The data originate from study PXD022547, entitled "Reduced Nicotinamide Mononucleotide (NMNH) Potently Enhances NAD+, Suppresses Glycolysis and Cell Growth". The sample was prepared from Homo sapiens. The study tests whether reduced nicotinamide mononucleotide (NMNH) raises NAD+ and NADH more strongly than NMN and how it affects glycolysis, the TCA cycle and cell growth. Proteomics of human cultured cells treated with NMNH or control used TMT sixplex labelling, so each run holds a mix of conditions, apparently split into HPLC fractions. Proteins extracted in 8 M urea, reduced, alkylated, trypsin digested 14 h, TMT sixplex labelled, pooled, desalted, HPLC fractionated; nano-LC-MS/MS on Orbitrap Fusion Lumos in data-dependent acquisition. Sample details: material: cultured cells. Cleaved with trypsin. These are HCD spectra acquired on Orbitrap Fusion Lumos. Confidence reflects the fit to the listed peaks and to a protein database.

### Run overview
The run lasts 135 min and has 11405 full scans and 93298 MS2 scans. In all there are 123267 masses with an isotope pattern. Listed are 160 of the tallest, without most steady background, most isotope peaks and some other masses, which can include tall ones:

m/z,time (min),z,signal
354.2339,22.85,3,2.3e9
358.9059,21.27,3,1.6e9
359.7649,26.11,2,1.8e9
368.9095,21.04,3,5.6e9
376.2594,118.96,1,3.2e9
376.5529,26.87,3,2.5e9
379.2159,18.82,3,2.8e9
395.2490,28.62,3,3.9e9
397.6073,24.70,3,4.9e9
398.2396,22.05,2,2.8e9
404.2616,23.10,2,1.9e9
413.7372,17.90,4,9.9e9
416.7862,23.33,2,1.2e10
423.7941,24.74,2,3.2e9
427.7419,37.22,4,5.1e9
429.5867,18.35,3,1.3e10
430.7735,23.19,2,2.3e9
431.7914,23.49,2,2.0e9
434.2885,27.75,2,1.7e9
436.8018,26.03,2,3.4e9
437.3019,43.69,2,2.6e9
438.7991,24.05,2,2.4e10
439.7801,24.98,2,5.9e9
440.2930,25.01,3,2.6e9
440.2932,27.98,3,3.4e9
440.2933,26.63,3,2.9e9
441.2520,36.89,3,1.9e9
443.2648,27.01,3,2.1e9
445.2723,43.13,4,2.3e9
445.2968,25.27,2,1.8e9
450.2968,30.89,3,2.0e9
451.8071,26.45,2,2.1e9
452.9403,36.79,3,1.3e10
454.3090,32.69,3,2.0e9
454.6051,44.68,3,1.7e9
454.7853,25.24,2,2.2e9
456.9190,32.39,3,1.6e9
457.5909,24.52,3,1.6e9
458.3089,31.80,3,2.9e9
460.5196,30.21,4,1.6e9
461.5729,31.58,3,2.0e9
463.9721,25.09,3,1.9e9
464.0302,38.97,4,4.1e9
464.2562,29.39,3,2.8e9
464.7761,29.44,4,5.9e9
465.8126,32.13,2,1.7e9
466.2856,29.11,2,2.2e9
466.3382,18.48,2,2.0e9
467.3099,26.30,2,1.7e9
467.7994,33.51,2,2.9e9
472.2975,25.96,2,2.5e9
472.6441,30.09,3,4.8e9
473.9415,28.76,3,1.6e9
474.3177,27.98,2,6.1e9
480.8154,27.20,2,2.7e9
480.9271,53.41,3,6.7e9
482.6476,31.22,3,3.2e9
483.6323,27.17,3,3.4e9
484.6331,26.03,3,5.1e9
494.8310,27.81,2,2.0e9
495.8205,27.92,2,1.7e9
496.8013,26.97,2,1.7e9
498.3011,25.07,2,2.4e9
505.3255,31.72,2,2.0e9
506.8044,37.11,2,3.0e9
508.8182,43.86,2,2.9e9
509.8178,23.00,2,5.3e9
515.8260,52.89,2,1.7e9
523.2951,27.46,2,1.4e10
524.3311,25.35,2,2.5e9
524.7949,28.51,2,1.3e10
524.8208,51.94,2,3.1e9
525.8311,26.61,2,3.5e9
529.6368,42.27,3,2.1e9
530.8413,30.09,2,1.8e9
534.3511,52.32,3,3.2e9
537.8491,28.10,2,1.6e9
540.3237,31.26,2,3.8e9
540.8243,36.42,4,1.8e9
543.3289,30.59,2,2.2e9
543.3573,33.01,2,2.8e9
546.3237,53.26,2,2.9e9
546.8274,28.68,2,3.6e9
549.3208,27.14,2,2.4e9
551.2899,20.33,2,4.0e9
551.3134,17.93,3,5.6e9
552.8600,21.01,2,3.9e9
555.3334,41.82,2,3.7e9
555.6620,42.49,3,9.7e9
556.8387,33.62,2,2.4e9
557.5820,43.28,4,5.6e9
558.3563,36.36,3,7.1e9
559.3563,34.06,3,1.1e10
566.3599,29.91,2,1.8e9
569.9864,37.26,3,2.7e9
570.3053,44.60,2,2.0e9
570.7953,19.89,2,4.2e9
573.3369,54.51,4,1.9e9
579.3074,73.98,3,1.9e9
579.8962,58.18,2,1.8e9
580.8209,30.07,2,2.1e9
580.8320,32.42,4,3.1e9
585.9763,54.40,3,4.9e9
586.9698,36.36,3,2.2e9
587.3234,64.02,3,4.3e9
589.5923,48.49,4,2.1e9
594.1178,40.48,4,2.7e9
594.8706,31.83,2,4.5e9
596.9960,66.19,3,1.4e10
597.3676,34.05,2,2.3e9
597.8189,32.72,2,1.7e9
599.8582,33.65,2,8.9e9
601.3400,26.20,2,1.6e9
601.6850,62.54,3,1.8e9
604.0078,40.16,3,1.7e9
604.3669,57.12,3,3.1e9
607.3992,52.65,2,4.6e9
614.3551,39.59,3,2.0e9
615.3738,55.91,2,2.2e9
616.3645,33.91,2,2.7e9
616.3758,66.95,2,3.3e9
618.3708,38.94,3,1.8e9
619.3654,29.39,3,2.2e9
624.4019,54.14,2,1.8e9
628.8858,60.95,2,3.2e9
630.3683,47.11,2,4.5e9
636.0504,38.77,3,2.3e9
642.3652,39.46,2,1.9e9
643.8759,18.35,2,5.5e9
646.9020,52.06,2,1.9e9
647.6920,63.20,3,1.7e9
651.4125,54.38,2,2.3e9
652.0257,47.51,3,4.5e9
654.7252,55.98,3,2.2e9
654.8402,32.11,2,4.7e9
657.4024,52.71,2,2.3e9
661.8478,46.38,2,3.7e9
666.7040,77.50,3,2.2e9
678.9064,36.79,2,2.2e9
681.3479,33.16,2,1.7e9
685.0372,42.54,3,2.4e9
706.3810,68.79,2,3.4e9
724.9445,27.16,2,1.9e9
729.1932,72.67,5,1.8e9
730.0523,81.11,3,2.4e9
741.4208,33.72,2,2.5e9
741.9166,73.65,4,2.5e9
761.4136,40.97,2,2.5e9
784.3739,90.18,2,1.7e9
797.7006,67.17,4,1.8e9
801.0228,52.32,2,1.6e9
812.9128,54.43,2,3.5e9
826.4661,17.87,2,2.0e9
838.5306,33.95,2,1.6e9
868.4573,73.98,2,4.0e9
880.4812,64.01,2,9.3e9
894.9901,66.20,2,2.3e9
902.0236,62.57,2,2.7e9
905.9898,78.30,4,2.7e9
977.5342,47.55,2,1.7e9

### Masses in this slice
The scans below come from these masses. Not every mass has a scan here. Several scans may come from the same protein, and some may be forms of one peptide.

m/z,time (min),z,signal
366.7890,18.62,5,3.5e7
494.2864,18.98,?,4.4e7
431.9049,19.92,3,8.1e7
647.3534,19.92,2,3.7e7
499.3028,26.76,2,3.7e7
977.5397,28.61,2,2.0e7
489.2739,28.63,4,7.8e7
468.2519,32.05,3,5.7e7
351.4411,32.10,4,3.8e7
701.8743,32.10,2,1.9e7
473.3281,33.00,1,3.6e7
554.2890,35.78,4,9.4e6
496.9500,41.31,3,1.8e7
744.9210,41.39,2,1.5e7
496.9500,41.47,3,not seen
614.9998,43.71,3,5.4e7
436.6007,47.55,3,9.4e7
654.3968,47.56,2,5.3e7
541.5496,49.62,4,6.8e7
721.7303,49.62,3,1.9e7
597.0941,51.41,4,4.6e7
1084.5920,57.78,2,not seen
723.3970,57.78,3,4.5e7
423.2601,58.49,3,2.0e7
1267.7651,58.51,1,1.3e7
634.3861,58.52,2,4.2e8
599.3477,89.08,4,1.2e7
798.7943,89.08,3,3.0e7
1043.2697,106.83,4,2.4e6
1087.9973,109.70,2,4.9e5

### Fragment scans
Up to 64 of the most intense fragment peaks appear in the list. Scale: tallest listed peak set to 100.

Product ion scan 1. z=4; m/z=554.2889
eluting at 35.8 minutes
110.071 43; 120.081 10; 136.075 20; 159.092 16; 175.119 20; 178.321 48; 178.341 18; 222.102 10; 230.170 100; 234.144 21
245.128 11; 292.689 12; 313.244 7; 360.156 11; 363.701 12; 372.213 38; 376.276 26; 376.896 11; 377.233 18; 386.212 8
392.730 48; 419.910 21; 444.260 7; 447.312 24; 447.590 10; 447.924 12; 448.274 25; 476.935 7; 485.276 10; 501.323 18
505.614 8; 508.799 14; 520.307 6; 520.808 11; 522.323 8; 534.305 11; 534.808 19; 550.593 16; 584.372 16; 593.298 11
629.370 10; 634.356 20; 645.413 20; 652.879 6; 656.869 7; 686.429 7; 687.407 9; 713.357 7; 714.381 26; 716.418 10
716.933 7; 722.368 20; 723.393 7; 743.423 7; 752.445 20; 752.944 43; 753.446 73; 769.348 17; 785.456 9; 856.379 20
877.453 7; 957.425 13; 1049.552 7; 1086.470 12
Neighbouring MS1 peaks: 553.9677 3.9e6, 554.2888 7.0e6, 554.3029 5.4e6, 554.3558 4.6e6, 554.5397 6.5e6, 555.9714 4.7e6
Assignment: (+229.16)-FAWHK(+229.16)ETSSEYQSR
ID confidence: high
Protein: Histamine N-methyltransferase (HNMT, P50135)
Annotation:
| m/z | ion |
|---|---|
| 175.119 | y(1) |
| 769.348 | y(6) |
| 856.379 | y(7) |
| 957.425 | y(8) |
| 1086.470 | y(9) |
| 722.368 | y(10)²⁺ |
| 448.274 | b(2) |
| 634.356 | b(3) |
| 386.212 | b(4)²⁺ |
| 376.896 | b(5)³⁺ |
| 419.910 | b(6)³⁺ |
| 713.357 | y(10)-H2O²⁺ |
| 752.445 | int(AWHK(+229.16)) |
| 110.071 | imm H |
| 120.081 | imm F |
| 136.075 | imm Y |
| 159.092 | imm W |
| 230.170 | tag ion |

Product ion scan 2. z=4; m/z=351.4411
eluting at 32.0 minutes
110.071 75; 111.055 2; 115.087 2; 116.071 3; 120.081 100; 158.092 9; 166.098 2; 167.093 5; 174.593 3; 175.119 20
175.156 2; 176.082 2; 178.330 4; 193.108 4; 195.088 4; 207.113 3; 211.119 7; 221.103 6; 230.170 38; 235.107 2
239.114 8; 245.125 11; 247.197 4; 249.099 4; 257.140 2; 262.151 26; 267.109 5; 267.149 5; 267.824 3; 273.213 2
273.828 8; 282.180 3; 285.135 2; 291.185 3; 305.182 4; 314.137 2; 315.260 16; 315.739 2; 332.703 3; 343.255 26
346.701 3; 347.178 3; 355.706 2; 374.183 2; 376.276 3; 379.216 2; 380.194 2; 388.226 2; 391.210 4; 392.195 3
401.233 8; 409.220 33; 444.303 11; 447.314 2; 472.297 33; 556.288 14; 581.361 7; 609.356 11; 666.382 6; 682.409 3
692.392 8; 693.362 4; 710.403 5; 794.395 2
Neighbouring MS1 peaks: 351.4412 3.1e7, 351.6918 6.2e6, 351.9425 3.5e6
Assignment: (+229.16)-LEHTHFFSR
ID confidence: high
Protein: Ester hydrolase C11orf54 (C11orf54, Q9H0W9)
Annotation:
| m/z | ion |
|---|---|
| 175.119 | y(1) |
| 262.151 | y(2) |
| 409.220 | y(3) |
| 556.288 | y(4) |
| 347.178 | y(5)²⁺ |
| 794.395 | y(6) |
| 343.255 | b(1) |
| 472.297 | b(2) |
| 609.356 | b(3) |
| 305.182 | b(3)²⁺ |
| 710.403 | b(4) |
| 355.706 | b(4)²⁺ |
| 158.092 | y(1)-NH3 |
| 245.125 | y(2)-NH3 |
| 391.210 | y(3)-H2O |
| 392.195 | y(3)-NH3 |
| 692.392 | b(4)-H2O |
| 346.701 | b(4)-H2O²⁺ |
| 315.260 | a(1) |
| 444.303 | a(2) |
| 581.361 | a(3) |
| 682.409 | a(4) |
| 207.113 | int(FS-CO) |
| 211.119 | int(HT-CO) |
| 221.103 | int(HT-H2O) |
| 235.107 | int(FS) |
| 239.114 | int(HT) |
| 249.099 | int(EH-H2O) |
| 257.140 | int(HF-CO) |
| 267.109 | int(EH) |
| 285.135 | int(HF) |
| 110.071 | imm H |
| 120.081 | imm F |
| 230.170 | tag ion |

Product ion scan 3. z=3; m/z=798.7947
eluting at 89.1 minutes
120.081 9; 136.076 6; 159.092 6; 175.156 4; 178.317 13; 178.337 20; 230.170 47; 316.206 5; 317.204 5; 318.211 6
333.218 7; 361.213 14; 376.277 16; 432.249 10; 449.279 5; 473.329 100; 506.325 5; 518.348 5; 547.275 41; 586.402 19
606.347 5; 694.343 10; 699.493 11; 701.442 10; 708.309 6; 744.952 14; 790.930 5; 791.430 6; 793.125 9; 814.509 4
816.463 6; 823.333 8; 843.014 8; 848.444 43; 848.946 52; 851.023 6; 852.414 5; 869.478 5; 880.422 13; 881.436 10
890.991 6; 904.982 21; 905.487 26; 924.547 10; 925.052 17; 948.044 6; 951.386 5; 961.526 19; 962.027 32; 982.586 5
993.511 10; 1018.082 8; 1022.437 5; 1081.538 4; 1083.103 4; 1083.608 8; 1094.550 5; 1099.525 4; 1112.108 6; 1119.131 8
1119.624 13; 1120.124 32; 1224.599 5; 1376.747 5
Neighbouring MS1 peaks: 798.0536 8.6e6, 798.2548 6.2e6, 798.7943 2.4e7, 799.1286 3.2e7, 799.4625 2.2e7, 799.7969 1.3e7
Assignment: (+229.16)-MADFWLTEK(+229.16)DLIPK(+229.16)
ID confidence: high
Protein: Large ribosomal subunit protein bL17m (MRPL17, Q9NRX2)
Annotation:
| m/z | ion |
|---|---|
| 376.277 | y(1) |
| 473.329 | y(2) |
| 586.402 | y(3) |
| 699.493 | y(4) |
| 814.509 | y(5) |
| 701.442 | y(8)²⁺ |
| 851.023 | y(10)²⁺ |
| 924.547 | y(11)²⁺ |
| 361.213 | b(1) |
| 432.249 | b(2) |
| 547.275 | b(3) |
| 694.343 | b(4) |
| 880.422 | b(5) |
| 993.511 | b(6) |
| 1094.550 | b(7) |
| 790.930 | b(9)²⁺ |
| 848.444 | b(10)²⁺ |
| 904.982 | b(11)²⁺ |
| 961.526 | b(12)²⁺ |
| 333.218 | a(1) |
| 793.125 | prec-NH3³⁺ |
| 120.081 | imm F |
| 159.092 | imm W |
| 230.170 | tag ion |
| 791.430 | b(9)²⁺+i |
| 848.946 | b(10)²⁺+i |
| 905.487 | b(11)²⁺+i |
| 925.052 | y(11)²⁺+i |
| 962.027 | b(12)²⁺+i |

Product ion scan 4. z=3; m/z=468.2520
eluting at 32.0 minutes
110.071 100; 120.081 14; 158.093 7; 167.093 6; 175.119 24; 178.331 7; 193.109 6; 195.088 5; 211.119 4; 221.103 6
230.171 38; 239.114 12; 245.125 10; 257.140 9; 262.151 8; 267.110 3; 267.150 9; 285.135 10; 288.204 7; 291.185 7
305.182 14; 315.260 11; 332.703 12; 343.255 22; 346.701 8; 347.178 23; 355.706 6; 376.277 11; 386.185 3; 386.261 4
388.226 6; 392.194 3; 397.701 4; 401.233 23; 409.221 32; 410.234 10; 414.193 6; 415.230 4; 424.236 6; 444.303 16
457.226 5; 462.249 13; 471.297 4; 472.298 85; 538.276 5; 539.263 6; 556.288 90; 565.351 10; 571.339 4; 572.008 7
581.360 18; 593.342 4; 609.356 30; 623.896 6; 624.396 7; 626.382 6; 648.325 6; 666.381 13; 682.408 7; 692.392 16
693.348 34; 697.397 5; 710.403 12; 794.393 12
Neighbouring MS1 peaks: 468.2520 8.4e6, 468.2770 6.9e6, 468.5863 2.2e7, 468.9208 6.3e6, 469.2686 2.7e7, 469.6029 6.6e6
The same neutral mass as scan 2, at another charge and at about the same time. Shared peaks include scan 2's b(4), b(4)²⁺, y(1), y(2), y(3), y(4), y(5)²⁺ and y(6).
Assignment: (+229.16)-LEHTHFFSR
ID confidence: high
Protein: Ester hydrolase C11orf54 (C11orf54, Q9H0W9)
Annotation:
| m/z | ion |
|---|---|
| 175.119 | y(1) |
| 262.151 | y(2) |
| 409.221 | y(3) |
| 556.288 | y(4) |
| 693.348 | y(5) |
| 347.178 | y(5)²⁺ |
| 794.393 | y(6) |
| 397.701 | y(6)²⁺ |
| 343.255 | b(1) |
| 472.298 | b(2) |
| 609.356 | b(3) |
| 305.182 | b(3)²⁺ |
| 710.403 | b(4) |
| 355.706 | b(4)²⁺ |
| 424.236 | b(5)²⁺ |
| 158.093 | y(1)-NH3 |
| 245.125 | y(2)-NH3 |
| 392.194 | y(3)-NH3 |
| 538.276 | y(4)-H2O |
| 539.263 | y(4)-NH3 |
| 457.226 | y(7)-H2O²⁺ |
| 692.392 | b(4)-H2O |
| 346.701 | b(4)-H2O²⁺ |
| 415.230 | b(5)-H2O²⁺ |
| 315.260 | a(1) |
| 444.303 | a(2) |
| 581.360 | a(3) |
| 682.408 | a(4) |
| 462.249 | prec-H2O³⁺ |
| 211.119 | int(HT-CO) |
| 221.103 | int(HT-H2O) |
| 239.114 | int(HT) |
| 257.140 | int(HF-CO) |
| 267.110 | int(EH) |
| 285.135 | int(HF) |
| 386.185 | int(THF) |
| 110.071 | imm H |
| 120.081 | imm F |
| 230.171 | tag ion |

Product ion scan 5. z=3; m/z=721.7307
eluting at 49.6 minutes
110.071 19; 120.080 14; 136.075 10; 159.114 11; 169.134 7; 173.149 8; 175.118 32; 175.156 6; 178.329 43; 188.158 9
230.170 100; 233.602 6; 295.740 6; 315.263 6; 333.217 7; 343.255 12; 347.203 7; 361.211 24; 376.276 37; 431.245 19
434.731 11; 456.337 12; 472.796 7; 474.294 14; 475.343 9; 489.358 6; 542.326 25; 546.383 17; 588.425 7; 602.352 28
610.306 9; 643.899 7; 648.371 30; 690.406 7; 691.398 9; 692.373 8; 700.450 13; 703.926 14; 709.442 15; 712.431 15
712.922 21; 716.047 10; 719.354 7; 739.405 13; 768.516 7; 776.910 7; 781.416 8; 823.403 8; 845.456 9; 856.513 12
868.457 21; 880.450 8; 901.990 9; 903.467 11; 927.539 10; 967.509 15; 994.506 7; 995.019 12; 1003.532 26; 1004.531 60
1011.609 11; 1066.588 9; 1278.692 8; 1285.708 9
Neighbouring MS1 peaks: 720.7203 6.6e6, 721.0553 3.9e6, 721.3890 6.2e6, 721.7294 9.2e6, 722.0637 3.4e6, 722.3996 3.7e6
Assignment: (+229.16)-MLQHEPDRAFYGLK(+229.16)
ID confidence: high
Protein: Protein pelota homolog (PELO, Q9BRX2)
Annotation:
| m/z | ion |
|---|---|
| 376.276 | y(1) |
| 489.358 | y(2) |
| 546.383 | y(3) |
| 709.442 | y(4) |
| 856.513 | y(5) |
| 927.539 | y(6) |
| 542.326 | y(7)²⁺ |
| 648.371 | y(9)²⁺ |
| 781.416 | y(11)²⁺ |
| 845.456 | y(12)²⁺ |
| 901.990 | y(13)²⁺ |
| 361.211 | b(1) |
| 474.294 | b(2) |
| 602.352 | b(3) |
| 739.405 | b(4) |
| 868.457 | b(5) |
| 434.731 | b(5)²⁺ |
| 1278.692 | y(9)-NH3 |
| 610.306 | b(8)-NH3²⁺ |
| 719.354 | b(10)-NH3²⁺ |
| 333.217 | a(1) |
| 716.047 | prec-NH3³⁺ |
| 110.071 | imm H |
| 120.080 | imm F |
| 136.075 | imm Y |
| 230.170 | tag ion |

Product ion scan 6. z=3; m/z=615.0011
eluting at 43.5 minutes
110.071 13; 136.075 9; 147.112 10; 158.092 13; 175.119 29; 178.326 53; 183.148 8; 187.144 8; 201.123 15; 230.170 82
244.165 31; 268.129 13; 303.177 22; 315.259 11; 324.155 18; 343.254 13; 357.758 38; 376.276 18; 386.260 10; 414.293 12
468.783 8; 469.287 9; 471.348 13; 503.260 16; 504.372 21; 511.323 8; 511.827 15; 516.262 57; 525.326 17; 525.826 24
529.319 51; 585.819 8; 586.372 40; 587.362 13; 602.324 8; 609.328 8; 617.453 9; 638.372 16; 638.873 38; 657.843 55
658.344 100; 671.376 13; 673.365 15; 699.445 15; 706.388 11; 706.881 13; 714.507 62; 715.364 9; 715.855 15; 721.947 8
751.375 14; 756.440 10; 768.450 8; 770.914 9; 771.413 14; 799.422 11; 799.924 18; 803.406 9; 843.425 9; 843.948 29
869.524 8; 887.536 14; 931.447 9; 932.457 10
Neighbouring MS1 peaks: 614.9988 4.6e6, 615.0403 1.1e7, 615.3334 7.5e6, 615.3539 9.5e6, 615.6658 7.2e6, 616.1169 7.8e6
Assignment: (+229.16)-LAN(+0.98)GLGREEAVAEGAR
ID confidence: high
Protein: Interferon regulatory factor 2-binding protein 1 (IRF2BP1, Q8IU81)
Annotation:
| m/z | ion |
|---|---|
| 175.119 | y(1) |
| 303.177 | y(3) |
| 503.260 | y(5) |
| 602.324 | y(6) |
| 673.365 | y(7) |
| 931.447 | y(9) |
| 657.843 | y(13)²⁺ |
| 715.364 | y(14)²⁺ |
| 343.254 | b(1) |
| 414.293 | b(2) |
| 529.319 | b(3) |
| 756.440 | b(6) |
| 585.819 | b(9)²⁺ |
| 706.388 | b(12)²⁺ |
| 770.914 | b(13)²⁺ |
| 799.422 | b(14)²⁺ |
| 158.092 | y(1)-NH3 |
| 315.259 | a(1) |
| 609.328 | prec-NH3³⁺ |
| 230.170 | tag ion |
| 771.413 | b(13)²⁺+i |
| 799.924 | b(14)²⁺+i |
| 932.457 | y(9)+i |

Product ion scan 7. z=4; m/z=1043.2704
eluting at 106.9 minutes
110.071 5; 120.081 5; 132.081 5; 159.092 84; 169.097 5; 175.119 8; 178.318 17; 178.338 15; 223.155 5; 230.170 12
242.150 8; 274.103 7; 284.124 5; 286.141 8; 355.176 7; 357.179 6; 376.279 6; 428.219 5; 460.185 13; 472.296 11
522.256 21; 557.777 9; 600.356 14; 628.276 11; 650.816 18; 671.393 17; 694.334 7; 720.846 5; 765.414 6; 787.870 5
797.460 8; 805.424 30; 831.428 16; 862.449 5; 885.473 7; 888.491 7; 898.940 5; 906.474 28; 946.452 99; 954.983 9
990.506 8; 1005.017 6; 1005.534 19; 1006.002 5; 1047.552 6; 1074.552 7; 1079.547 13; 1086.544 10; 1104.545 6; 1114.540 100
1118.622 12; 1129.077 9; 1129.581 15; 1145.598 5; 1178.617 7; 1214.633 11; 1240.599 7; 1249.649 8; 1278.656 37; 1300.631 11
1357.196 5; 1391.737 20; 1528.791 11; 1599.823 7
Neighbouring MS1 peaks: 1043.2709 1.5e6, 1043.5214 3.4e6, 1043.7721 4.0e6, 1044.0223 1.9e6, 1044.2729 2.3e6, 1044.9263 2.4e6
Assignment: (+229.16)-IEQAC(+57.02)DPAWSADVAAVVMQEGLAHIC(+57.02)LVTPSMTLTR
ID confidence: high
Protein: Protein pelota homolog (PELO, Q9BRX2)
Annotation:
| m/z | ion |
|---|---|
| 175.119 | y(1) |
| 805.424 | y(7) |
| 906.474 | y(8) |
| 1005.534 | y(9) |
| 1118.622 | y(10) |
| 1278.656 | y(11) |
| 1391.737 | y(12) |
| 1528.791 | y(13) |
| 1599.823 | y(14) |
| 885.473 | y(16)²⁺ |
| 1079.547 | y(19)²⁺ |
| 1129.077 | y(20)²⁺ |
| 1178.617 | y(21)²⁺ |
| 1249.649 | y(23)²⁺ |
| 472.296 | b(2) |
| 600.356 | b(3) |
| 671.393 | b(4) |
| 831.428 | b(5) |
| 946.452 | b(6) |
| 1114.540 | b(8) |
| 1300.631 | b(9) |
| 1005.017 | y(18)-H2O²⁺ |
| 1086.544 | a(8) |
| 169.097 | int(PA) |
| 242.150 | int(VAA) |
| 274.103 | int(SAD) |
| 284.124 | int(DPA) |
| 286.141 | int(ADV) |
| 355.176 | int(PAW) |
| 357.179 | int(ADVA) |
| 460.185 | int(WSAD) |
| 628.276 | int(PAWSAD) |
| 110.071 | imm H |
| 159.092 | imm W |
| 230.170 | tag ion |
| 1129.581 | y(20)²⁺+i |

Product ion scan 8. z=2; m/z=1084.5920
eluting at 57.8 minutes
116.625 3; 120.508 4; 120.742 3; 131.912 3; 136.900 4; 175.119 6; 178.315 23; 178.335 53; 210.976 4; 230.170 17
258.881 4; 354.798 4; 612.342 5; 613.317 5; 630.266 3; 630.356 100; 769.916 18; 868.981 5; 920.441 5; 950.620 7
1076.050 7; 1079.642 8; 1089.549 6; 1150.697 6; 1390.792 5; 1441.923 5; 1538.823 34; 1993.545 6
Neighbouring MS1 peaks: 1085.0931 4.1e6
Assignment: (+229.16)-YSLK(+229.16)EALC(+57.02)DPTVASR
ID confidence: fairly high
Protein: Protein pelota homolog (PELO, Q9BRX2)
Annotation:
| m/z | ion |
|---|---|
| 175.119 | y(1) |
| 630.356 | y(6) |
| 1089.549 | y(10) |
| 950.620 | b(4) |
| 1079.642 | b(5) |
| 1150.697 | b(6) |
| 1538.823 | b(9) |
| 769.916 | b(9)²⁺ |
| 868.981 | b(11)²⁺ |
| 612.342 | y(6)-H2O |
| 230.170 | tag ion |

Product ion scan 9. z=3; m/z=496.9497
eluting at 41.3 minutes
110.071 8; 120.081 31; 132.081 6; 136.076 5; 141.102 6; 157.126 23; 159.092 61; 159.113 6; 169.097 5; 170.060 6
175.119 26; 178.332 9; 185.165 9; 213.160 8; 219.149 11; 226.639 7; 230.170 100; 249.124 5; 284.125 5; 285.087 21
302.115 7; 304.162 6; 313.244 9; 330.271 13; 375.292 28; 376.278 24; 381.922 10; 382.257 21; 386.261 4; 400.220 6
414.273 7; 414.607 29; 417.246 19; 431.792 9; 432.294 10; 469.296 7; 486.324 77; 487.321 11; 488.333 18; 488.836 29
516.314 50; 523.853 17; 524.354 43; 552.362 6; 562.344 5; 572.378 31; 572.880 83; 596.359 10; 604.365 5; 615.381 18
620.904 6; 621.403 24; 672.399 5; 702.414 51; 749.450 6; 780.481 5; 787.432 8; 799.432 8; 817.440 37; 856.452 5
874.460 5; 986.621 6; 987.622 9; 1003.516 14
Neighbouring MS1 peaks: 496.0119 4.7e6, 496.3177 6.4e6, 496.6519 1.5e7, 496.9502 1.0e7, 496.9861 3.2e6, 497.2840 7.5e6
Assignment: K(+229.16)QWDSVVLER
ID confidence: high
Protein: Protein pelota homolog (PELO, Q9BRX2)
Annotation:
| m/z | ion |
|---|---|
| 175.119 | y(1) |
| 304.162 | y(2) |
| 417.246 | y(3) |
| 516.314 | y(4) |
| 615.381 | y(5) |
| 702.414 | y(6) |
| 817.440 | y(7) |
| 1003.516 | y(8) |
| 486.324 | b(2) |
| 672.399 | b(3) |
| 787.432 | b(4) |
| 874.460 | b(5) |
| 400.220 | y(3)-NH3 |
| 799.432 | y(7)-H2O |
| 469.296 | b(2)-NH3 |
| 856.452 | b(5)-H2O |
| 330.271 | a(1) |
| 159.092 | imm W |
| 230.170 | tag ion |

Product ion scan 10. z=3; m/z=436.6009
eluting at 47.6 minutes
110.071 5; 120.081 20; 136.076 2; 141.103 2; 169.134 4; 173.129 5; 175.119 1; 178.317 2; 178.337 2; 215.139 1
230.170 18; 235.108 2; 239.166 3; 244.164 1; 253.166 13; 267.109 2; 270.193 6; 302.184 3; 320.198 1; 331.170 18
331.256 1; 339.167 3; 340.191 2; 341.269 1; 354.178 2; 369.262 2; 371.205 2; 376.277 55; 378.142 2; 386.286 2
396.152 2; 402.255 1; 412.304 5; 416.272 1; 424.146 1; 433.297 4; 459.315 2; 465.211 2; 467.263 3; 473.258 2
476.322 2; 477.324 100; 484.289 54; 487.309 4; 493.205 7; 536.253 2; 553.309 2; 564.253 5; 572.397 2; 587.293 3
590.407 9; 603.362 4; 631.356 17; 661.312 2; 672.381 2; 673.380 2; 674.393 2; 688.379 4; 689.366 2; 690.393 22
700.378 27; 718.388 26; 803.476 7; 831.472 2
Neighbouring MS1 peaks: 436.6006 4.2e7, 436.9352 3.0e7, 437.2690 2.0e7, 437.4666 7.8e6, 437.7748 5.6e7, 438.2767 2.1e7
Assignment: IRVDFSITK(+229.16)
ID confidence: high
Protein: Transformer-2 protein homolog beta (TRA2B, P62995)
Annotation:
| m/z | ion |
|---|---|
| 376.277 | y(1) |
| 477.324 | y(2) |
| 239.166 | y(2)²⁺ |
| 590.407 | y(3) |
| 270.193 | b(2) |
| 369.262 | b(3) |
| 484.289 | b(4) |
| 631.356 | b(5) |
| 718.388 | b(6) |
| 831.472 | b(7) |
| 459.315 | y(2)-H2O |
| 572.397 | y(3)-H2O |
| 253.166 | b(2)-NH3 |
| 467.263 | b(4)-NH3 |
| 700.378 | b(6)-H2O |
| 341.269 | a(3) |
| 603.362 | a(5) |
| 690.393 | a(6) |
| 803.476 | a(7) |
| 215.139 | int(IT) |
| 235.108 | int(FS) |
| 371.205 | int(RVD) |
| 120.081 | imm F |
| 230.170 | tag ion |

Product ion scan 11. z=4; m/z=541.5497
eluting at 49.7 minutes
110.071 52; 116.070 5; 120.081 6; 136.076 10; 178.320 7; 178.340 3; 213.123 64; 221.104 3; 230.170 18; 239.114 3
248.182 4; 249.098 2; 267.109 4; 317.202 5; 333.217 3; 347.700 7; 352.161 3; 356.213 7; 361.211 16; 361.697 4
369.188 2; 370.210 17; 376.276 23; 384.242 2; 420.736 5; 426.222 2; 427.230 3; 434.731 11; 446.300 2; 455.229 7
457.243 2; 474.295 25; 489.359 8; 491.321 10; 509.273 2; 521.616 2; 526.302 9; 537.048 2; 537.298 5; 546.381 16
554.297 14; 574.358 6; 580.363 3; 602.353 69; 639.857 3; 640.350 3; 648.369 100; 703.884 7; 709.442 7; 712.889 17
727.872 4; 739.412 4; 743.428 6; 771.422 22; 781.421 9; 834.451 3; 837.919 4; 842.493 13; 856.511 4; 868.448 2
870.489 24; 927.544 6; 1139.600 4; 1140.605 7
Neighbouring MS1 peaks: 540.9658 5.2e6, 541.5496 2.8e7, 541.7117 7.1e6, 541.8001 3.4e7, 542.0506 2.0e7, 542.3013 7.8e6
The same neutral mass as scan 5, at another charge and at about the same time. The peaks in common include scan 5's y(1), y(2), y(3), y(4), y(5), y(6), y(9)²⁺ and y(11)²⁺.
Assignment: (+229.16)-MLQHEPDRAFYGLK(+229.16)
ID confidence: high
Protein: Protein pelota homolog (PELO, Q9BRX2)
Annotation:
| m/z | ion |
|---|---|
| 376.276 | y(1) |
| 489.359 | y(2) |
| 546.381 | y(3) |
| 709.442 | y(4) |
| 856.511 | y(5) |
| 927.544 | y(6) |
| 648.369 | y(9)²⁺ |
| 712.889 | y(10)²⁺ |
| 781.421 | y(11)²⁺ |
| 361.211 | b(1) |
| 474.295 | b(2) |
| 602.353 | b(3) |
| 739.412 | b(4) |
| 370.210 | b(4)²⁺ |
| 868.448 | b(5) |
| 434.731 | b(5)²⁺ |
| 727.872 | b(10)²⁺ |
| 837.919 | b(12)²⁺ |
| 639.857 | y(9)-NH3²⁺ |
| 703.884 | y(10)-H2O²⁺ |
| 361.697 | b(4)-NH3²⁺ |
| 426.222 | b(5)-NH3²⁺ |
| 333.217 | a(1) |
| 446.300 | a(2) |
| 574.358 | a(3) |
| 537.048 | prec-H2O⁴⁺ |
| 537.298 | prec-NH3⁴⁺ |
| 239.114 | int(HE-CO) |
| 249.098 | int(HE-H2O) |
| 267.109 | int(HE) |
| 369.188 | int(PDR) |
| 110.071 | imm H |
| 120.081 | imm F |
| 136.076 | imm Y |
| 230.170 | tag ion |

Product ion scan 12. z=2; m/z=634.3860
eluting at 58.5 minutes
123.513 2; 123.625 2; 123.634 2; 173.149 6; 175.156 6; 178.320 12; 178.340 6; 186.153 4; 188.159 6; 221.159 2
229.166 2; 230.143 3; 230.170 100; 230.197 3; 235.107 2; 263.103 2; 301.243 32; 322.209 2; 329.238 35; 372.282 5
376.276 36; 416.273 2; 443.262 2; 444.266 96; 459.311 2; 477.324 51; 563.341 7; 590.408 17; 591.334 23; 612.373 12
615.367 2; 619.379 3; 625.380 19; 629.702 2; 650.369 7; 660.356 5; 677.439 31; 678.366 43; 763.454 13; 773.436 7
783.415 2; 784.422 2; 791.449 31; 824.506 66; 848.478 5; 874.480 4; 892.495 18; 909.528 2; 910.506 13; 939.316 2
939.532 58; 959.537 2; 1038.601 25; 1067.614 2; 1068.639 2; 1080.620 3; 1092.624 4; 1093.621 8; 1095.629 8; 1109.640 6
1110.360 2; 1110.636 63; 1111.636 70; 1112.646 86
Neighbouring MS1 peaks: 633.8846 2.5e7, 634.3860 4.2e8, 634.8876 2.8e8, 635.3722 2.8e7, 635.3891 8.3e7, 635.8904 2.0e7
Against scan 10, this peptide measures about 40.02 Da lighter. The peaks in common include that scan's y(1), y(2) and y(3). Moved by the same mass: that scan's b(3) to 329.238 (b(1) here), b(4) to 444.266 (b(2) here), b(5) to 591.334 (b(3) here), b(6) to 678.366 (b(4) here), b(7) to 791.449 (b(5) here).
Assignment: (+229.16)-VDFSITK(+229.16)
ID confidence: high
Protein: Transformer-2 protein homolog beta (TRA2B, P62995)
Annotation:
| m/z | ion |
|---|---|
| 376.276 | y(1) |
| 477.324 | y(2) |
| 590.408 | y(3) |
| 677.439 | y(4) |
| 824.506 | y(5) |
| 939.532 | y(6) |
| 329.238 | b(1) |
| 444.266 | b(2) |
| 591.334 | b(3) |
| 678.366 | b(4) |
| 791.449 | b(5) |
| 892.495 | b(6) |
| 459.311 | y(2)-H2O |
| 660.356 | b(4)-H2O |
| 773.436 | b(5)-H2O |
| 874.480 | b(6)-H2O |
| 301.243 | a(1) |
| 416.273 | a(2) |
| 563.341 | a(3) |
| 650.369 | a(4) |
| 763.454 | a(5) |
| 625.380 | prec-H2O²⁺ |
| 235.107 | int(FS) |
| 263.103 | int(DF) |
| 230.170 | tag ion |

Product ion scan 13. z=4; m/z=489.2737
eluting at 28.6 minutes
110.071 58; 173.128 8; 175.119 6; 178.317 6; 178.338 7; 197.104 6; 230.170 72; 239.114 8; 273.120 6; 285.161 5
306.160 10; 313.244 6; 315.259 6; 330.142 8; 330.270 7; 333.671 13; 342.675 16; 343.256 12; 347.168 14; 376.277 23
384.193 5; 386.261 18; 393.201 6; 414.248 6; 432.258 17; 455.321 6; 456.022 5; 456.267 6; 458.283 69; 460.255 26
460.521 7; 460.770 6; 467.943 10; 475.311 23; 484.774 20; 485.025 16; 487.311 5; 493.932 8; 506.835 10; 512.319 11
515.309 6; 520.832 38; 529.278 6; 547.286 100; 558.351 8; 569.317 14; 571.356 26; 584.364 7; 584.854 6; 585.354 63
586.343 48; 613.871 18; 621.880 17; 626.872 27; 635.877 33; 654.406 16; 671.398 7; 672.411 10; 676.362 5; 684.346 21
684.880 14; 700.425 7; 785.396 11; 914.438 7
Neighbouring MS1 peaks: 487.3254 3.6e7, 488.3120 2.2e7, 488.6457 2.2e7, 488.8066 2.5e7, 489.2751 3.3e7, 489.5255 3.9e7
Assignment: (+229.16)-IDQPK(+229.16)ETHSIGRD
ID confidence: high
Protein: Ester hydrolase C11orf54 (C11orf54, Q9H0W9)
Annotation:
| m/z | ion |
|---|---|
| 347.168 | y(3) |
| 460.255 | y(4) |
| 547.286 | y(5) |
| 684.346 | y(6) |
| 342.675 | y(6)²⁺ |
| 785.396 | y(7) |
| 393.201 | y(7)²⁺ |
| 914.438 | y(8) |
| 684.880 | y(10)²⁺ |
| 343.256 | b(1) |
| 458.283 | b(2) |
| 586.343 | b(3) |
| 520.832 | b(5)²⁺ |
| 585.354 | b(6)²⁺ |
| 635.877 | b(7)²⁺ |
| 273.120 | y(2)-NH3 |
| 330.142 | y(3)-NH3 |
| 529.278 | y(5)-H2O |
| 333.671 | y(6)-H2O²⁺ |
| 384.193 | y(7)-H2O²⁺ |
| 676.362 | y(10)-NH3²⁺ |
| 569.317 | b(3)-NH3 |
| 512.319 | b(5)-NH3²⁺ |
| 626.872 | b(7)-H2O²⁺ |
| 315.259 | a(1) |
| 558.351 | a(3) |
| 484.774 | prec-H2O⁴⁺ |
| 485.025 | prec-NH3⁴⁺ |
| 239.114 | int(TH) |
| 414.248 | int(SIGR) |
| 455.321 | int(PK(+229.16)) |
| 487.311 | int(K(+229.16)E) |
| 584.364 | int(PK(+229.16)E) |
| 110.071 | imm H |
| 230.170 | tag ion |

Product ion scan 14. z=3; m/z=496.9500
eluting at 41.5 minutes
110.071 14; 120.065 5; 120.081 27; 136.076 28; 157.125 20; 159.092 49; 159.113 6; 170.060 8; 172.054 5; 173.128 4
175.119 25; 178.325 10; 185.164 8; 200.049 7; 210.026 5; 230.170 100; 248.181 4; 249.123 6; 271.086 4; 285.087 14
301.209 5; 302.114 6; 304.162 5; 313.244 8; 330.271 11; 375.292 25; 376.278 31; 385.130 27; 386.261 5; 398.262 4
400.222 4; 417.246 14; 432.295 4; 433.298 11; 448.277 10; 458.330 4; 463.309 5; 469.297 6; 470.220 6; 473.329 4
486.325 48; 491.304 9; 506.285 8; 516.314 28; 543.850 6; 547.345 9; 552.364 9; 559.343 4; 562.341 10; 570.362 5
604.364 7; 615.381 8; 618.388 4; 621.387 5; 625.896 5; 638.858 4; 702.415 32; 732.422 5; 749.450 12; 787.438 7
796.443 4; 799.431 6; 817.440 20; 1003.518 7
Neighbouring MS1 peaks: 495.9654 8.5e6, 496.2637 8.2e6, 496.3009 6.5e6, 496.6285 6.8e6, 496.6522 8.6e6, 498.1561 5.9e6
Same precursor as scan 9 and at about the same time. Recurring here: scan 9's y(1), y(2), y(3), y(4), y(5), y(6), y(7) and y(8).
Assignment: K(+229.16)QWDSVVLER
ID confidence: high
Protein: Protein pelota homolog (PELO, Q9BRX2)
Annotation:
| m/z | ion |
|---|---|
| 175.119 | y(1) |
| 304.162 | y(2) |
| 417.246 | y(3) |
| 516.314 | y(4) |
| 615.381 | y(5) |
| 702.415 | y(6) |
| 817.440 | y(7) |
| 1003.518 | y(8) |
| 486.325 | b(2) |
| 787.438 | b(4) |
| 400.222 | y(3)-NH3 |
| 799.431 | y(7)-H2O |
| 469.297 | b(2)-NH3 |
| 330.271 | a(1) |
| 458.330 | a(2) |
| 159.092 | imm W |
| 230.170 | tag ion |

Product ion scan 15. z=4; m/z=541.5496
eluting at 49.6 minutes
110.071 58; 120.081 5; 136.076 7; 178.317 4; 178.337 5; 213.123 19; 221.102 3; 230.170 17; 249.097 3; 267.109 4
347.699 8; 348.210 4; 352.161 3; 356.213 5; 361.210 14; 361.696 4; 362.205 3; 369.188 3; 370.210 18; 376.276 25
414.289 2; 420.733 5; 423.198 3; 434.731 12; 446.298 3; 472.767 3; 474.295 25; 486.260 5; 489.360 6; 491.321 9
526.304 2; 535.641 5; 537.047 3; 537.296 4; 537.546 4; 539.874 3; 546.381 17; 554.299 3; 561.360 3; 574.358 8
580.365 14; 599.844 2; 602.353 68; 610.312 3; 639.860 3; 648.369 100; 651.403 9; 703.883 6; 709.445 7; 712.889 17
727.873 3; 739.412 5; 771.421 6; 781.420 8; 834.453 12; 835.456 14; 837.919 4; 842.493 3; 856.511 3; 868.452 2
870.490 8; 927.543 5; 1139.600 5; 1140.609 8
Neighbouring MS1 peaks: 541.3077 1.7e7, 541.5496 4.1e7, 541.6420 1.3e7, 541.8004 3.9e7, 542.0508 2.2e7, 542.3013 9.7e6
Same precursor as scan 11 and at about the same time. Recurring here: scan 11's y(2), y(3), y(4), y(5), y(6), y(9)²⁺, y(10)²⁺ and y(11)²⁺.
Assignment: (+229.16)-MLQHEPDRAFYGLK(+229.16)
ID confidence: high
Protein: Protein pelota homolog (PELO, Q9BRX2)
Annotation:
| m/z | ion |
|---|---|
| 376.276 | y(1) |
| 489.360 | y(2) |
| 546.381 | y(3) |
| 709.445 | y(4) |
| 856.511 | y(5) |
| 927.543 | y(6) |
| 599.844 | y(8)²⁺ |
| 648.369 | y(9)²⁺ |
| 712.889 | y(10)²⁺ |
| 781.420 | y(11)²⁺ |
| 361.210 | b(1) |
| 474.295 | b(2) |
| 602.353 | b(3) |
| 739.412 | b(4) |
| 370.210 | b(4)²⁺ |
| 868.452 | b(5) |
| 434.731 | b(5)²⁺ |
| 727.873 | b(10)²⁺ |
| 837.919 | b(12)²⁺ |
| 639.860 | y(9)-NH3²⁺ |
| 703.883 | y(10)-H2O²⁺ |
| 361.696 | b(4)-NH3²⁺ |
| 610.312 | b(8)-NH3²⁺ |
| 446.298 | a(2) |
| 574.358 | a(3) |
| 537.047 | prec-H2O⁴⁺ |
| 537.296 | prec-NH3⁴⁺ |
| 249.097 | int(HE-H2O) |
| 267.109 | int(HE) |
| 369.188 | int(PDR) |
| 110.071 | imm H |
| 120.081 | imm F |
| 136.076 | imm Y |
| 230.170 | tag ion |
| 537.546 | prec-NH3⁴⁺+i |

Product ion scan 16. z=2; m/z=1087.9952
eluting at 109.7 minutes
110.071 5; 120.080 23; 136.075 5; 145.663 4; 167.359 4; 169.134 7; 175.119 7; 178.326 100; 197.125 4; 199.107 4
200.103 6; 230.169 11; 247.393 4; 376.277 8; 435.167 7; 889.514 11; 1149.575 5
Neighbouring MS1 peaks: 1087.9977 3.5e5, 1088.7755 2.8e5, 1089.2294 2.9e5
Assignment: not identified

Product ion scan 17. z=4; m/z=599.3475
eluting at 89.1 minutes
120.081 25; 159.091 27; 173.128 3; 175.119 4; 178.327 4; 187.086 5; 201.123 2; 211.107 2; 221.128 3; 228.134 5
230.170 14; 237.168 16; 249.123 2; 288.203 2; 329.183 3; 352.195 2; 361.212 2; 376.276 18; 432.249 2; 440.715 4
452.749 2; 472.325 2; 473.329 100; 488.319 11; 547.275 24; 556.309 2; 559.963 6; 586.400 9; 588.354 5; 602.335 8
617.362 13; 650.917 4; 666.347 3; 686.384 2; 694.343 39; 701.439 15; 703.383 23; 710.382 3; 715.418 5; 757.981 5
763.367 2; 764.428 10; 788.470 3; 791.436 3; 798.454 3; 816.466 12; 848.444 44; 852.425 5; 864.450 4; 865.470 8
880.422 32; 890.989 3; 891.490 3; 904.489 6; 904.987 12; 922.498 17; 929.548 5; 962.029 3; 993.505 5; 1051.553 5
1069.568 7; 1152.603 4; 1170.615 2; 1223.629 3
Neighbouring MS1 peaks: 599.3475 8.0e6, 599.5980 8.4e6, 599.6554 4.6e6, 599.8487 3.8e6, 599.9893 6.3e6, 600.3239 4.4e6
Same neutral mass as scan 3, at another charge and at about the same time. Shared peaks include scan 3's b(4), b(5), b(6), b(10)²⁺, b(11)²⁺, y(1), y(2) and y(8)²⁺.
Assignment: (+229.16)-MADFWLTEK(+229.16)DLIPK(+229.16)
ID confidence: high
Protein: Large ribosomal subunit protein bL17m (MRPL17, Q9NRX2)
Annotation:
| m/z | ion |
|---|---|
| 376.276 | y(1) |
| 473.329 | y(2) |
| 237.168 | y(2)²⁺ |
| 586.400 | y(6)²⁺ |
| 650.917 | y(7)²⁺ |
| 701.439 | y(8)²⁺ |
| 757.981 | y(9)²⁺ |
| 361.212 | b(1) |
| 432.249 | b(2) |
| 547.275 | b(3) |
| 694.343 | b(4) |
| 880.422 | b(5) |
| 993.505 | b(6) |
| 848.444 | b(10)²⁺ |
| 904.987 | b(11)²⁺ |
| 666.347 | a(4) |
| 852.425 | a(5) |
| 588.354 | int(TEK(+229.16)) |
| 602.335 | int(EK(+229.16)D) |
| 703.383 | int(TEK(+229.16)D) |
| 715.418 | int(EK(+229.16)DL) |
| 120.081 | imm F |
| 159.091 | imm W |
| 230.170 | tag ion |

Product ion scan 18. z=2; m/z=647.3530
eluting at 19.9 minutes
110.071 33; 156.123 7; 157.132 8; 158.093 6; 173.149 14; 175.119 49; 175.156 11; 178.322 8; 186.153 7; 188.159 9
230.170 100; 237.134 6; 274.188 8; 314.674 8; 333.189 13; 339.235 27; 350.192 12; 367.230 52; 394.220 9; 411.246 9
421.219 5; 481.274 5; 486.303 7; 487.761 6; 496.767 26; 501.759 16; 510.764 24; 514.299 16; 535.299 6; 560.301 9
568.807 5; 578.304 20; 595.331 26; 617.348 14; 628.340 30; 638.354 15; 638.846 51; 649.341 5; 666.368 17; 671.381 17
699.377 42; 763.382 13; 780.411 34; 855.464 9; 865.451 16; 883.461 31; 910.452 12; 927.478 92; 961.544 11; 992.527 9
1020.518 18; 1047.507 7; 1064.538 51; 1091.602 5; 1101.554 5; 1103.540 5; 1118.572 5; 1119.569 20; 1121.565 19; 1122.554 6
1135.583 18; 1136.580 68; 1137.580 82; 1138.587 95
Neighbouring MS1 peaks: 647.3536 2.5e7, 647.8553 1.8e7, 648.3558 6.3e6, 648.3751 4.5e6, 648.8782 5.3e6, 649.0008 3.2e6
Assignment: (+229.16)-HFNAPSHVR
ID confidence: high
Protein: Ribosomal protein uL24-like (RPL26L1, Q9UNX3)
Annotation:
| m/z | ion |
|---|---|
| 175.119 | y(1) |
| 274.188 | y(2) |
| 411.246 | y(3) |
| 595.331 | y(5) |
| 666.368 | y(6) |
| 780.411 | y(7) |
| 927.478 | y(8) |
| 367.230 | b(1) |
| 514.299 | b(2) |
| 628.340 | b(3) |
| 699.377 | b(4) |
| 350.192 | b(4)²⁺ |
| 883.461 | b(6) |
| 1020.518 | b(7) |
| 510.764 | b(7)²⁺ |
| 560.301 | b(8)²⁺ |
| 158.093 | y(1)-NH3 |
| 394.220 | y(3)-NH3 |
| 578.304 | y(5)-NH3 |
| 649.341 | y(6)-NH3 |
| 763.382 | y(7)-NH3 |
| 910.452 | y(8)-NH3 |
| 865.451 | b(6)-H2O |
| 501.759 | b(7)-H2O²⁺ |
| 339.235 | a(1) |
| 486.303 | a(2) |
| 671.381 | a(4) |
| 855.464 | a(6) |
| 992.527 | a(7) |
| 638.354 | prec-H2O²⁺ |
| 638.846 | prec-NH3²⁺ |
| 237.134 | int(HV) |
| 421.219 | int(PSHV) |
| 110.071 | imm H |
| 230.170 | tag ion |

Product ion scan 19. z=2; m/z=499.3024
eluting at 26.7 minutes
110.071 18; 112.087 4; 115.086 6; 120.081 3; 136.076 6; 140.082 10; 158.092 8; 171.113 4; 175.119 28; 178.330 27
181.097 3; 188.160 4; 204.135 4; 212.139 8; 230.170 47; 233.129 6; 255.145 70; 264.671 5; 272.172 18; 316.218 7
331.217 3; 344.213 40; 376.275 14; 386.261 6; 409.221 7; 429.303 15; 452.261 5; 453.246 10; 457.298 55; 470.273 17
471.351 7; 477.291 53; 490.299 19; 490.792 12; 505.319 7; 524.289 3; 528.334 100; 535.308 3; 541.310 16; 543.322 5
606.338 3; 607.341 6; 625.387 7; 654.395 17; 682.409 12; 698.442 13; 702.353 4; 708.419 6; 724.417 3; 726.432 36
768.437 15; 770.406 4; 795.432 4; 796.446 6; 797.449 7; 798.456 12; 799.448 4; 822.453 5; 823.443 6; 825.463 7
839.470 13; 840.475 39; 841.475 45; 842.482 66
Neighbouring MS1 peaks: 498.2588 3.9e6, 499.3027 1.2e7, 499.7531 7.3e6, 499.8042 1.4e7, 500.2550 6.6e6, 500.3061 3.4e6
Assignment: (+229.16)-NLAPTPR
ID confidence: high
Protein: Interferon regulatory factor 2-binding protein 1 (IRF2BP1, Q8IU81)
Annotation:
| m/z | ion |
|---|---|
| 175.119 | y(1) |
| 272.172 | y(2) |
| 470.273 | y(4) |
| 541.310 | y(5) |
| 654.395 | y(6) |
| 344.213 | b(1) |
| 457.298 | b(2) |
| 528.334 | b(3) |
| 625.387 | b(4) |
| 726.432 | b(5) |
| 158.092 | y(1)-NH3 |
| 255.145 | y(2)-NH3 |
| 452.261 | y(4)-H2O |
| 453.246 | y(4)-NH3 |
| 708.419 | b(5)-H2O |
| 316.218 | a(1) |
| 429.303 | a(2) |
| 698.442 | a(5) |
| 490.299 | prec-H2O²⁺ |
| 490.792 | prec-NH3²⁺ |
| 112.087 | imm R-NH3 |
| 230.170 | tag ion |

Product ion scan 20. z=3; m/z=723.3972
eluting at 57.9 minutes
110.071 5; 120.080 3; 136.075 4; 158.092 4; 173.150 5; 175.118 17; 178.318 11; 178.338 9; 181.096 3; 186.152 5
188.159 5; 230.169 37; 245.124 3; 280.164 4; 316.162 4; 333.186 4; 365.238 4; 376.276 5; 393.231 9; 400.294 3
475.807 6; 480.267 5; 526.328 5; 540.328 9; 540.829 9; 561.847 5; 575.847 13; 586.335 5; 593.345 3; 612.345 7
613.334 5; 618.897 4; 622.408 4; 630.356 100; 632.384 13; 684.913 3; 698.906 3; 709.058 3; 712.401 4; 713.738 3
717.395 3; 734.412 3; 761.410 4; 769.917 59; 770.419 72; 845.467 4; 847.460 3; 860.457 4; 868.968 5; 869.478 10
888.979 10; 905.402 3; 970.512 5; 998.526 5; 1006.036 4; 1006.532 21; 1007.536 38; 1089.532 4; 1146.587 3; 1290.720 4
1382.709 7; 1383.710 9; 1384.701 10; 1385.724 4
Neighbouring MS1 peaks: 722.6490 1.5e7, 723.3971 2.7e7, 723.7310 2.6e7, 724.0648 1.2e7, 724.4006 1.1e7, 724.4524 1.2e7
The same neutral mass as scan 8, in a different charge state and at about the same time. Recurring here: that scan's b(9)²⁺, b(11)²⁺, y(1), y(6) and y(10).
Assignment: (+229.16)-YSLK(+229.16)EALC(+57.02)DPTVASR
ID confidence: high
Protein: Protein pelota homolog (PELO, Q9BRX2)
Annotation:
| m/z | ion |
|---|---|
| 175.118 | y(1) |
| 333.186 | y(3) |
| 630.356 | y(6) |
| 905.402 | y(8) |
| 1089.532 | y(10) |
| 393.231 | b(1) |
| 480.267 | b(2) |
| 593.345 | b(3) |
| 475.807 | b(4)²⁺ |
| 540.328 | b(5)²⁺ |
| 575.847 | b(6)²⁺ |
| 632.384 | b(7)²⁺ |
| 712.401 | b(8)²⁺ |
| 769.917 | b(9)²⁺ |
| 868.968 | b(11)²⁺ |
| 158.092 | y(1)-NH3 |
| 245.124 | y(2)-NH3 |
| 316.162 | y(3)-NH3 |
| 612.345 | y(6)-H2O |
| 613.334 | y(6)-NH3 |
| 761.410 | b(9)-NH3²⁺ |
| 860.457 | b(11)-NH3²⁺ |
| 365.238 | a(1) |
| 717.395 | prec-H2O³⁺ |
| 136.075 | imm Y |
| 230.169 | tag ion |
| 540.829 | b(5)²⁺+i |
| 770.419 | b(9)²⁺+i |

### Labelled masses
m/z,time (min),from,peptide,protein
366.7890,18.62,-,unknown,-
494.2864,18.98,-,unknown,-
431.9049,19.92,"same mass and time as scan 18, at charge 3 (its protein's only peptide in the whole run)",(+229.16)-HFNAPSHVR,RPL26L1 (rests on one peptide)
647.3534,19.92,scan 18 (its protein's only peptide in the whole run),(+229.16)-HFNAPSHVR,RPL26L1 (rests on one peptide)
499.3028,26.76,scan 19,(+229.16)-NLAPTPR,IRF2BP1
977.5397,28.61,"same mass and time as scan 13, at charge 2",(+229.16)-IDQPK(+229.16)ETHSIGRD,C11orf54
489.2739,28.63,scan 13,(+229.16)-IDQPK(+229.16)ETHSIGRD,C11orf54
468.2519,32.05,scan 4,(+229.16)-LEHTHFFSR,C11orf54
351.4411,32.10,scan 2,(+229.16)-LEHTHFFSR,C11orf54
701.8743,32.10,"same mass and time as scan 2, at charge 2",(+229.16)-LEHTHFFSR,C11orf54
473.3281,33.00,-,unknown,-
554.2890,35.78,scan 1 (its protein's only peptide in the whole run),(+229.16)-FAWHK(+229.16)ETSSEYQSR,HNMT (rests on one peptide)
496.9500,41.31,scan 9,K(+229.16)QWDSVVLER,PELO
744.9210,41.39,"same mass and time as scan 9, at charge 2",K(+229.16)QWDSVVLER,PELO
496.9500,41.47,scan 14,K(+229.16)QWDSVVLER,PELO
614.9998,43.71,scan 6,(+229.16)-LAN(+0.98)GLGREEAVAEGAR,IRF2BP1
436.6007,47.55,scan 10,IRVDFSITK(+229.16),TRA2B
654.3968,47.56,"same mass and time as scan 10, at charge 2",IRVDFSITK(+229.16),TRA2B
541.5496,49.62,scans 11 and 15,(+229.16)-MLQHEPDRAFYGLK(+229.16),PELO
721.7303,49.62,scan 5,(+229.16)-MLQHEPDRAFYGLK(+229.16),PELO
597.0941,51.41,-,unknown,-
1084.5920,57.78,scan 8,(+229.16)-YSLK(+229.16)EALC(+57.02)DPTVASR,PELO
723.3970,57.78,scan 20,(+229.16)-YSLK(+229.16)EALC(+57.02)DPTVASR,PELO
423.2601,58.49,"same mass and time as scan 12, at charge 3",(+229.16)-VDFSITK(+229.16),TRA2B
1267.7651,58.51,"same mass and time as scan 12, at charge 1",(+229.16)-VDFSITK(+229.16),TRA2B
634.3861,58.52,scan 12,(+229.16)-VDFSITK(+229.16),TRA2B
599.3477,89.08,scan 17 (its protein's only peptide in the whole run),(+229.16)-MADFWLTEK(+229.16)DLIPK(+229.16),MRPL17 (rests on one peptide)
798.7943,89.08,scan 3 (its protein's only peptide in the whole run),(+229.16)-MADFWLTEK(+229.16)DLIPK(+229.16),MRPL17 (rests on one peptide)
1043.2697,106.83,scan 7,(+229.16)-IEQAC(+57.02)DPAWSADVAAVVMQEGLAHIC(+57.02)LVTPSMTLTR,PELO
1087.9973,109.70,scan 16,unknown,-

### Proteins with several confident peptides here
- Scans 2, 4 and 13: 2 peptides of Ester hydrolase C11orf54 (C11orf54, Q9H0W9). These scans cover residues 264-272 and 303-315 of its 315 residues.
- Scans 5, 7, 8, 9, 11, 14, 15 and 20: 4 peptides of Protein pelota homolog (PELO, Q9BRX2). These scans cover residues 115-160, 251-265 and 284-297 of its 385 residues.
- Scans 6 and 19: 2 peptides of Interferon regulatory factor 2-binding protein 1 (IRF2BP1, Q8IU81). These scans cover residues 136-151 and 373-379 of its 584 residues.
- Scans 10 and 12: 2 peptides of Transformer-2 protein homolog beta (TRA2B, P62995). These scans cover residues 189-197 of its 288 residues.